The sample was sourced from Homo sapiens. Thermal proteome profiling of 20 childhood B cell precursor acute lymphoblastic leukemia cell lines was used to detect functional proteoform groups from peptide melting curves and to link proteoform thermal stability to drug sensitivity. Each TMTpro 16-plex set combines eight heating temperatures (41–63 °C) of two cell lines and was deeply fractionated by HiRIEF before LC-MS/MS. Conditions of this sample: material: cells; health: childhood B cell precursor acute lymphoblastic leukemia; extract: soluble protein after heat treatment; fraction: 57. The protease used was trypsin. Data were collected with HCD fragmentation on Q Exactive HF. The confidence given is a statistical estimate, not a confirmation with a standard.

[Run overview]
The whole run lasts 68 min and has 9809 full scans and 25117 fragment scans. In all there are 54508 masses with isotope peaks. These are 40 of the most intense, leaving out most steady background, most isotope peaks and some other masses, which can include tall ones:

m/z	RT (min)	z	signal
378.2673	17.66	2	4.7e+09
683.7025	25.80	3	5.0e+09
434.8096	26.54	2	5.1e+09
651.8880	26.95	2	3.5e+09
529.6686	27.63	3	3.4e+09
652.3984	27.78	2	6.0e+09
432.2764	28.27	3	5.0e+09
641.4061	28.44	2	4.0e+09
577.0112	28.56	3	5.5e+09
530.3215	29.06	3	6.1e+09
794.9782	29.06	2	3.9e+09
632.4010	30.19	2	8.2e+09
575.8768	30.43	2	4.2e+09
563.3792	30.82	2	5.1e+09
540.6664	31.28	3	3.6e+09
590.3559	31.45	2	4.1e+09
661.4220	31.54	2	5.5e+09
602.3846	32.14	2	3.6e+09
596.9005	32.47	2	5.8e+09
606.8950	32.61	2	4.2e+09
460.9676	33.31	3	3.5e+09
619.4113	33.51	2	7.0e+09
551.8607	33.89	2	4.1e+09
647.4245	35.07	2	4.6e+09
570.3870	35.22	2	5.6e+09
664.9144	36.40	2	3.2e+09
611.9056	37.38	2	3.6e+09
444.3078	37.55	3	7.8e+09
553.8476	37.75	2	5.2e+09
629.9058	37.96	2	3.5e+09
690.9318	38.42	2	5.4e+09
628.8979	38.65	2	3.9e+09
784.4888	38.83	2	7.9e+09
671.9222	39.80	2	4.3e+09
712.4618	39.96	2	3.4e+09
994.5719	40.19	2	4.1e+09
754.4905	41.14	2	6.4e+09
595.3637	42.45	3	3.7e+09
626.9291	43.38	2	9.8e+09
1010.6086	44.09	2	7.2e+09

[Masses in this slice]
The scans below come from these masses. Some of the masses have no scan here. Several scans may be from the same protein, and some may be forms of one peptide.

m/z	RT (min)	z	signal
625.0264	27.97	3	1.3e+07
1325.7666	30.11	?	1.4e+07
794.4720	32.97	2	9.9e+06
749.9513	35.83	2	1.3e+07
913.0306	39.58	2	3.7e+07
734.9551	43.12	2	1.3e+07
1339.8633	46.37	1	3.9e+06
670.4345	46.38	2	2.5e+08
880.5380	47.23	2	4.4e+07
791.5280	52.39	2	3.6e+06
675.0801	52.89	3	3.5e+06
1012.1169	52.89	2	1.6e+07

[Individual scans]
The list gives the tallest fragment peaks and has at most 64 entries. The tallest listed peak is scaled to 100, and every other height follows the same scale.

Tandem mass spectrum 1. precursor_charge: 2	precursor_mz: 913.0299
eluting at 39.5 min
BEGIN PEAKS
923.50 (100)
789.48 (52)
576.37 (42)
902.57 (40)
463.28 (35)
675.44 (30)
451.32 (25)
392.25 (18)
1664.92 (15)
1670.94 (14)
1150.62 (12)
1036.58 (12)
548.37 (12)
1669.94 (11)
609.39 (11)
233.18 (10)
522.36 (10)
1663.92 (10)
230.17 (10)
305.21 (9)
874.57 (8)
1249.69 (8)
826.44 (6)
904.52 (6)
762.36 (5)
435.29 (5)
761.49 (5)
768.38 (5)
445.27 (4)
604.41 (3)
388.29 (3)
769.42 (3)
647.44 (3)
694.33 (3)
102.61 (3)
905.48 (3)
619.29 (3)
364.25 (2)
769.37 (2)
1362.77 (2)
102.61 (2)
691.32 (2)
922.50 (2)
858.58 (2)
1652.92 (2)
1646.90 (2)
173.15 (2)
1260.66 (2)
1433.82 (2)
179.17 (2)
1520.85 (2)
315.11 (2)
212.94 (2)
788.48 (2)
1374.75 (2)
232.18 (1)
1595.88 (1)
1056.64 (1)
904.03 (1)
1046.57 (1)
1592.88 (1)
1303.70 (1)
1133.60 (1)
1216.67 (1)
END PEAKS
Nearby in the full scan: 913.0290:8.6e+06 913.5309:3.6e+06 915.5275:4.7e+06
Labelled peaks: y_1 +K(tmtpro) at 451.32, y_2 +A at 522.36, y_3 +S at 609.39, y_4 +C(cam) at 769.42, y_5 +G at 826.44, y_6 +P at 923.50, y_7 +L at 1036.58, y_8 +N at 1150.62, y_9 +V at 1249.69, y_10 +I at 1362.77, y_11 +A at 1433.82, b_1 +(tmtpro)-S at 392.25, b_2 +A at 463.28, b_3 +I at 576.37, b_4 +V at 675.44, b_5 +N at 789.48, b_6 +L at 902.57, b_8 +PG at 1056.64, b_9 +C(cam) at 1216.67, b_10 +S at 1303.70, b_11 +A at 1374.75, y_6-H2O at 905.48, y_8-NH3 at 1133.60, b_2-H2O at 445.27, a_1 at 364.25, a_2 at 435.29, a_3 at 548.37, a_4 at 647.44, a_5 at 761.49, a_6 at 874.57, prec-H2O^2 at 904.03, prec-NH3^2 at 904.52, PGC(cam) internal at 315.11, intact tag at 305.21
Top candidate: (tmtpro)-SAIVNLPGC(cam)SAK(tmtpro), near certain
Protein: Coatomer subunit gamma-1 (COPG1, Q9Y678)

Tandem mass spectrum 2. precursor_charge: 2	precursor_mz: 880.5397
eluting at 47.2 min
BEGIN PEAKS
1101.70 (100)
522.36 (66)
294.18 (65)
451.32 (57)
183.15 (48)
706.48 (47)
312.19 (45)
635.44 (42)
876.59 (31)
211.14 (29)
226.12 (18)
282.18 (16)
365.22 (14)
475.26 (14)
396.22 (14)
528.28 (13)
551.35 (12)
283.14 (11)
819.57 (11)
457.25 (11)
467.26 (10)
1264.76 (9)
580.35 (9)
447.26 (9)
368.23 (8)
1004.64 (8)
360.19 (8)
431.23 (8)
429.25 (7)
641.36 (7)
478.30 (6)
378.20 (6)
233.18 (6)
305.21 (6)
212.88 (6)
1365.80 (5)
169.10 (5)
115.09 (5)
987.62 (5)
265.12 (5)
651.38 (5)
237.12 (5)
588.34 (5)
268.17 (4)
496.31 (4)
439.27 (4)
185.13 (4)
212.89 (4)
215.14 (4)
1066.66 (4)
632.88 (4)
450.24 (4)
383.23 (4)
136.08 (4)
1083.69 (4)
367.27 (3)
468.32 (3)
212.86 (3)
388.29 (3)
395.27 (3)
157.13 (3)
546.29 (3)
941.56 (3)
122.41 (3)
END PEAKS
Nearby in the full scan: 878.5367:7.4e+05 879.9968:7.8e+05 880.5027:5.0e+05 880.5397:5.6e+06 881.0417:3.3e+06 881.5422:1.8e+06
Labelled peaks: y_1 +K(tmtpro) at 451.32, y_2 +A at 522.36, y_3 +L at 635.44, y_4 +A at 706.48, y_5 +L at 819.57, y_6 +G at 876.59, y_7 +Q at 1004.64, y_8 +P at 1101.70, y_8^2 at 551.35, y_9 +Y at 1264.76, y_9^2 at 632.88, y_10 +T at 1365.80, b_2 +LA at 185.13, b_3 +P at 282.18, b_4 +I at 395.27, b_5 +T at 496.31, y_7-NH3 at 987.62, b_5-H2O at 478.30, b_6-H2O at 641.36, a_2 at 157.13, a_4 at 367.27, a_5 at 468.32, AP internal at 169.10, PI-CO internal at 183.15, PI internal at 211.14, IT internal at 215.14, PQ internal at 226.12, TY-CO internal at 237.12, TY internal at 265.12, PQG internal at 283.14, PIT-H2O internal at 294.18, PIT internal at 312.19, ITY-H2O internal at 360.19, ITY internal at 378.20, APIT internal at 383.23, PQGL internal at 396.22, PQGLA internal at 467.26, PITY internal at 475.26, PQGLAL internal at 580.35, imm(Y) at 136.08, intact tag at 305.21
Top candidate: LAPITYPQGLALAK(tmtpro), near certain
Protein: Ras-related C3 botulinum toxin substrate 2 (RAC2, P15153)

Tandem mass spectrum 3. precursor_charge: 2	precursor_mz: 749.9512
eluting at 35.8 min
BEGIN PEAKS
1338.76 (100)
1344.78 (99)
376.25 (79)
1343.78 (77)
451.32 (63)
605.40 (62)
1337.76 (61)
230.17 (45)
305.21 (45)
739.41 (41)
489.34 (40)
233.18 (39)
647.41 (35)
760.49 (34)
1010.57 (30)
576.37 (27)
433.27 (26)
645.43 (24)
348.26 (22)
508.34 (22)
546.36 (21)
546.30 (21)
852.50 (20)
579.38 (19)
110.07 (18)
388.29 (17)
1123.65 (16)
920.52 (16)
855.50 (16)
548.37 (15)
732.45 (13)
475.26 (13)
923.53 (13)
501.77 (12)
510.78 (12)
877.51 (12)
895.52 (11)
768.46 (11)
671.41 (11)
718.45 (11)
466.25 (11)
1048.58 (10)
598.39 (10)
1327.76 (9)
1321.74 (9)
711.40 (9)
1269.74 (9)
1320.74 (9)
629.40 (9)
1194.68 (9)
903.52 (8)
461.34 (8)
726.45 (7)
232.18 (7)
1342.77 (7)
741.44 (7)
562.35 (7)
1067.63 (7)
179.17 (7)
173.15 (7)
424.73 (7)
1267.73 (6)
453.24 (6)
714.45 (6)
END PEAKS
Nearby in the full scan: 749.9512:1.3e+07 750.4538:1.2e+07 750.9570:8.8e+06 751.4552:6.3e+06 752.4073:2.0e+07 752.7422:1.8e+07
Labelled peaks: y_1 +K(tmtpro) at 451.32, y_2 +Q at 579.38, y_3 +C(cam) at 739.41, y_4 +L at 852.50, y_5 +A at 923.53, y_6 +S at 1010.57, y_7 +I at 1123.65, b_1 +(tmtpro)-A at 376.25, b_2 +I at 489.34, b_3 +S at 576.37, b_4 +A at 647.41, b_5 +L at 760.49, b_6 +C(cam) at 920.52, b_7 +Q at 1048.58, y_2-NH3 at 562.35, b_4-H2O at 629.40, a_1 at 348.26, a_2 at 461.34, a_3 at 548.37, prec-NH3^2 at 741.44, intact tag at 305.21
Top candidate: (tmtpro)-AISALC(cam)QK(tmtpro), near certain
Protein: Coatomer subunit gamma-1 (COPG1, Q9Y678) (or a close relative)

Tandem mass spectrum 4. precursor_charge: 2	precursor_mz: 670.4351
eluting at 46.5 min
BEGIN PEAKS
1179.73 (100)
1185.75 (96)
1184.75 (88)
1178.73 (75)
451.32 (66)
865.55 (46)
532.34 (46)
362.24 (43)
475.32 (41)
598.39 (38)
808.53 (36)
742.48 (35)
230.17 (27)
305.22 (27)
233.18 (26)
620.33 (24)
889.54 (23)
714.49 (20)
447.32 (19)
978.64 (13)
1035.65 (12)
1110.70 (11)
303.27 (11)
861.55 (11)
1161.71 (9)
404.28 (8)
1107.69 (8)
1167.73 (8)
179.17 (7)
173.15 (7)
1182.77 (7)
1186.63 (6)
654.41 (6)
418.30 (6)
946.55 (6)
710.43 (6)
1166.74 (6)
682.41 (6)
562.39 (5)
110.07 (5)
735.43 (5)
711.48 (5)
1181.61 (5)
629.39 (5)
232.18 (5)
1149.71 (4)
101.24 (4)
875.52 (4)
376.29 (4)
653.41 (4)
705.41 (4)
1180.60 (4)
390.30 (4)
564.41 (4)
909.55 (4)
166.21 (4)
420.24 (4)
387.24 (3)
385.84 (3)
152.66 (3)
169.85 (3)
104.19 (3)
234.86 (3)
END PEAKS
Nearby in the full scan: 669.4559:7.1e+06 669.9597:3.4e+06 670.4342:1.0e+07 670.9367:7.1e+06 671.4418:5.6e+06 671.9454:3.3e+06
Labelled peaks: y_1 +K(tmtpro) at 451.32, y_2 +F at 598.39, y_3 +L at 711.48, y_4 +P at 808.53, y_5 +G at 865.55, y_6 +L at 978.64, b_1 +(tmtpro)-G at 362.24, b_2 +L at 475.32, b_3 +G at 532.34, b_4 +P at 629.39, b_5 +L at 742.48, b_6 +F at 889.54, a_2 at 447.32, a_5 at 714.49, a_6 at 861.55, intact tag at 305.22
Top candidate: (tmtpro)-GLGPLFK(tmtpro), near certain
Protein: Coatomer subunit gamma-1 (COPG1, Q9Y678)

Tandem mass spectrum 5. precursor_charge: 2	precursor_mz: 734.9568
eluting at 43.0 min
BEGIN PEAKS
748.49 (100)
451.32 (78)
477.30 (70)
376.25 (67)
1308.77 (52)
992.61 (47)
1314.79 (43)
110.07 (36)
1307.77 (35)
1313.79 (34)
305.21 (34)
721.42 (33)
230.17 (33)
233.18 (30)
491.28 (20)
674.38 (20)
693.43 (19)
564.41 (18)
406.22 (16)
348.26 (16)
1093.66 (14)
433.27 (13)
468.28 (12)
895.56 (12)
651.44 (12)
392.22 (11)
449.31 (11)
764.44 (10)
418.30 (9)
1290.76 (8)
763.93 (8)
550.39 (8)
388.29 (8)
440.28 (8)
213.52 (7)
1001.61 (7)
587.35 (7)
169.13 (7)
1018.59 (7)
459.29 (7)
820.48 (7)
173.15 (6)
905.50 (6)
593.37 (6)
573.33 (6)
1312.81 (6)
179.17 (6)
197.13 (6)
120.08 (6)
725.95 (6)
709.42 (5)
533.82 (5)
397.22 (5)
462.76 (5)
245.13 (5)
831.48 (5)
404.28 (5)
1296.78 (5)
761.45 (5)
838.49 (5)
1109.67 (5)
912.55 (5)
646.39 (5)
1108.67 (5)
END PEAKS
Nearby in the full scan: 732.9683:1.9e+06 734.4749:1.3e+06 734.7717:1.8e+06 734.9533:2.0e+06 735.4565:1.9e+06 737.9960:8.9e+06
Labelled peaks: y_1 +K(tmtpro) at 451.32, y_2 +L at 564.41, y_3 +S at 651.44, y_4 +P at 748.49, y_5 +F at 895.56, y_6 +P at 992.61, y_7 +T at 1093.66, b_1 +(tmtpro)-A at 376.25, b_2 +T at 477.30, b_4 +PF at 721.42, b_7 +PSL at 1018.59, b_2-H2O at 459.29, a_1 at 348.26, a_2 at 449.31, a_4 at 693.43, prec-H2O^2 at 725.95, PF internal at 245.13, imm(F) at 120.08, intact tag at 305.21
Top candidate: (tmtpro)-ATPFPSLK(tmtpro), near certain
Protein: MAP kinase-activating death domain protein (MADD, Q8WXG6)

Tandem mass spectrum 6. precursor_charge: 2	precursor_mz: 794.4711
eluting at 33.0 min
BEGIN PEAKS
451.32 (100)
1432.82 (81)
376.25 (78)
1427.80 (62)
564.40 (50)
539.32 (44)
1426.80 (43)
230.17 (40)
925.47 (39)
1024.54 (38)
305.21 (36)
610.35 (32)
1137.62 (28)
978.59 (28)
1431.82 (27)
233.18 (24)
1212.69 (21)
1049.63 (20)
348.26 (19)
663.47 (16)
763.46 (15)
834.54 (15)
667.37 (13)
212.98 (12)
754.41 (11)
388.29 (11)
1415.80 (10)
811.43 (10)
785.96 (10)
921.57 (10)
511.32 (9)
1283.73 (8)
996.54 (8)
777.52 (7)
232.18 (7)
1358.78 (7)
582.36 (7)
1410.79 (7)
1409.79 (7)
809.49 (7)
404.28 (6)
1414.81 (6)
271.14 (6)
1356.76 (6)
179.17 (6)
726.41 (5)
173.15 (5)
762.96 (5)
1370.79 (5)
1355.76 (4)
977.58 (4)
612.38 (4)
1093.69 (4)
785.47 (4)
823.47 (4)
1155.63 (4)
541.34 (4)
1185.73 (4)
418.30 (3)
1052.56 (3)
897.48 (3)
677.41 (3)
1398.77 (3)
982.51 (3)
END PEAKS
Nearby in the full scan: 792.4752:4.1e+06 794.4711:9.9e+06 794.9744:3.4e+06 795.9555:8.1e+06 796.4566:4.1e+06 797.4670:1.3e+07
Labelled peaks: y_1 +K(tmtpro) at 451.32, y_2 +L at 564.40, y_3 +V at 663.47, y_4 +N at 777.52, y_5 +G at 834.54, y_6 +S at 921.57, y_7 +G at 978.59, y_8 +A at 1049.63, y_9 +Y at 1212.69, b_1 +(tmtpro)-A at 376.25, b_2 +Y at 539.32, b_3 +A at 610.35, b_4 +G at 667.37, b_5 +S at 754.41, b_6 +G at 811.43, b_7 +N at 925.47, b_8 +V at 1024.54, b_9 +L at 1137.62, a_1 at 348.26, a_2 at 511.32, a_3 at 582.36, a_5 at 726.41, a_7 at 897.48, a_8 at 996.54, prec-H2O^2 at 785.47, prec-NH3^2 at 785.96, GNV internal at 271.14, intact tag at 305.21
Top candidate: (tmtpro)-AYAGSGNVLK(tmtpro), near certain
Protein: 26S proteasome non-ATPase regulatory subunit 2 (PSMD2, Q13200)

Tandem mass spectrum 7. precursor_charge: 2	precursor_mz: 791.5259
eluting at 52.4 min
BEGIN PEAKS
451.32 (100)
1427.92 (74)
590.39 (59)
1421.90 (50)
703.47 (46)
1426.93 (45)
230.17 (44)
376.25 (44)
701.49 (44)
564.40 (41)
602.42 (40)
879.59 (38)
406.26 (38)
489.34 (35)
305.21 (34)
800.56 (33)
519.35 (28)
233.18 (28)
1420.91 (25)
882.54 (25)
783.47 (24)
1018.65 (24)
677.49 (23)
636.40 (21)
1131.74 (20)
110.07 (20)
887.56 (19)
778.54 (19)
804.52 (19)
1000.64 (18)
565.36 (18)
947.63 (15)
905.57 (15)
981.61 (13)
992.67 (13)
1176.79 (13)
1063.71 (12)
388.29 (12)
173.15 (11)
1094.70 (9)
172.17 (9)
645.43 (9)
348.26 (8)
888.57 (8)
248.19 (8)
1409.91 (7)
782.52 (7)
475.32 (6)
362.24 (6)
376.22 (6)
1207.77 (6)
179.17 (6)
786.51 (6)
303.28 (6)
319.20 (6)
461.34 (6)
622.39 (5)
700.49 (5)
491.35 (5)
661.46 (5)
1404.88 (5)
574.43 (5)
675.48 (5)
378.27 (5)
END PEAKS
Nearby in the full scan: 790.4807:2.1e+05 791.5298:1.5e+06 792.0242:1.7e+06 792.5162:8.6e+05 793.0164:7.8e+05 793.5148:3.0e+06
Labelled peaks: y_1 +K(tmtpro) at 451.32, y_2 +L at 564.40, y_3 +L at 677.49, y_4 +T at 778.54, y_5 +T at 879.59, y_6 +I at 992.67, y_7 +A at 1063.71, y_8 +L at 1176.79, b_1 +(tmtpro)-T at 406.26, b_2 +L at 519.35, b_3 +A at 590.39, b_4 +I at 703.47, b_5 +T at 804.52, b_6 +T at 905.57, b_7 +L at 1018.65, b_8 +L at 1131.74, b_5-H2O at 786.51, b_6-H2O at 887.56, b_7-H2O at 1000.64, a_1 at 378.27, a_2 at 491.35, a_4 at 675.48, prec-H2O^2 at 782.52, intact tag at 305.21
Top candidate: (tmtpro)-TLAITTLLK(tmtpro), near certain
Protein: Coatomer subunit gamma-1 (COPG1, Q9Y678) (or a close relative)

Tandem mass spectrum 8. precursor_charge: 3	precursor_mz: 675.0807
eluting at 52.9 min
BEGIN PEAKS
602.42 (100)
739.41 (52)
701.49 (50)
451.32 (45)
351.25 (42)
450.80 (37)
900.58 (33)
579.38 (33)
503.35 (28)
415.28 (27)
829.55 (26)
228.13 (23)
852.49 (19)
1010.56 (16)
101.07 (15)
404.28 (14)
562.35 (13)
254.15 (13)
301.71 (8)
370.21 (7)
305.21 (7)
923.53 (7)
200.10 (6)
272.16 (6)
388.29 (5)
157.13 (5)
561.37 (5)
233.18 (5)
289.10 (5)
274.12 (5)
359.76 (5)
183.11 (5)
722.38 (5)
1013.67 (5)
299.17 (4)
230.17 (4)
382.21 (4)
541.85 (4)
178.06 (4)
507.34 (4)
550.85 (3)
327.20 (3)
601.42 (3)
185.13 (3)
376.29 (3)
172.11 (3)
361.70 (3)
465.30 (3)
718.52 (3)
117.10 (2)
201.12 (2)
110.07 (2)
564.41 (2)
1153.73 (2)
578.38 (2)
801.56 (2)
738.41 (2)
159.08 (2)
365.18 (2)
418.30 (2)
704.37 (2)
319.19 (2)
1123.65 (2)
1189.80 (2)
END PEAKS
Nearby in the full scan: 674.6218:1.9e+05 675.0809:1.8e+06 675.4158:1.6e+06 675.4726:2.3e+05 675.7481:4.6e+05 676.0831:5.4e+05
Compared with scan 3, this peptide measures about 524.33 Da heavier. Shared peaks include scan 3's y_1, y_2, y_3, y_4, y_5, y_6 and y_7. Shifted by that mass: that scan's b_1 to 900.58 (b_6 here), b_2 to 1013.67 (b_7 here).
Labelled peaks: y_1 +K(tmtpro) at 451.32, y_2 +Q at 579.38, y_3 +C(cam) at 739.41, y_3^2 at 370.21, y_4 +L at 852.49, y_5 +A at 923.53, y_6 +S at 1010.56, y_7 +I at 1123.65, b_1 +(tmtpro)-V at 404.28, b_2 +V at 503.35, b_3 +V at 602.42, b_4 +V at 701.49, b_5 +Q at 829.55, b_6 +A at 900.58, b_7 +I at 1013.67, y_2-H2O at 561.37, y_2-NH3 at 562.35, y_3-NH3 at 722.38, y_3-NH3^2 at 361.70, b_9-H2O at 1153.73, a_1 at 376.29, a_5 at 801.56, AI-CO internal at 157.13, SA internal at 159.08, QA-CO internal at 172.11, IS-H2O internal at 183.11, AI internal at 185.13, QA internal at 200.10, IS internal at 201.12, VQ internal at 228.13, AIS-H2O internal at 254.15, AIS internal at 272.16, LC(cam) internal at 274.12, C(cam)Q internal at 289.10, VQA internal at 299.17, VVQ internal at 327.20, imm(Q) at 101.07, intact tag at 305.21
Top candidate: (tmtpro)-VVVVQAISALC(cam)QK(tmtpro), near certain
Protein: Coatomer subunit gamma-1 (COPG1, Q9Y678) (or a close relative)

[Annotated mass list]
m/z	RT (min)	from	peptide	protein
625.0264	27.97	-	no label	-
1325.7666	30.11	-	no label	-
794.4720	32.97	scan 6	(tmtpro)-AYAGSGNVLK(tmtpro)	PSMD2
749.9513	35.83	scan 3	(tmtpro)-AISALC(cam)QK(tmtpro)	COPG1 (or a close relative)
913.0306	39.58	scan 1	(tmtpro)-SAIVNLPGC(cam)SAK(tmtpro)	COPG1
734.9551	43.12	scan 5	(tmtpro)-ATPFPSLK(tmtpro)	MADD
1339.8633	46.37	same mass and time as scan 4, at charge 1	(tmtpro)-GLGPLFK(tmtpro)	COPG1
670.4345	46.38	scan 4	(tmtpro)-GLGPLFK(tmtpro)	COPG1
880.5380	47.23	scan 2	LAPITYPQGLALAK(tmtpro)	RAC2
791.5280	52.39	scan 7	(tmtpro)-TLAITTLLK(tmtpro)	COPG1 (or a close relative)
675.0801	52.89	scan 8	(tmtpro)-VVVVQAISALC(cam)QK(tmtpro)	COPG1 (or a close relative)
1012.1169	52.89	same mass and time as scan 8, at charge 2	(tmtpro)-VVVVQAISALC(cam)QK(tmtpro)	COPG1 (or a close relative)

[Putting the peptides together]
- Scans 1, 3, 4, 7 and 8: 5 peptides of Coatomer subunit gamma-1 (COPG1, Q9Y678). These scans cover residues 272-283, 342-350, 377-389 and 625-631 of its 874 residues. 3 of the peptides could also come from a close relative.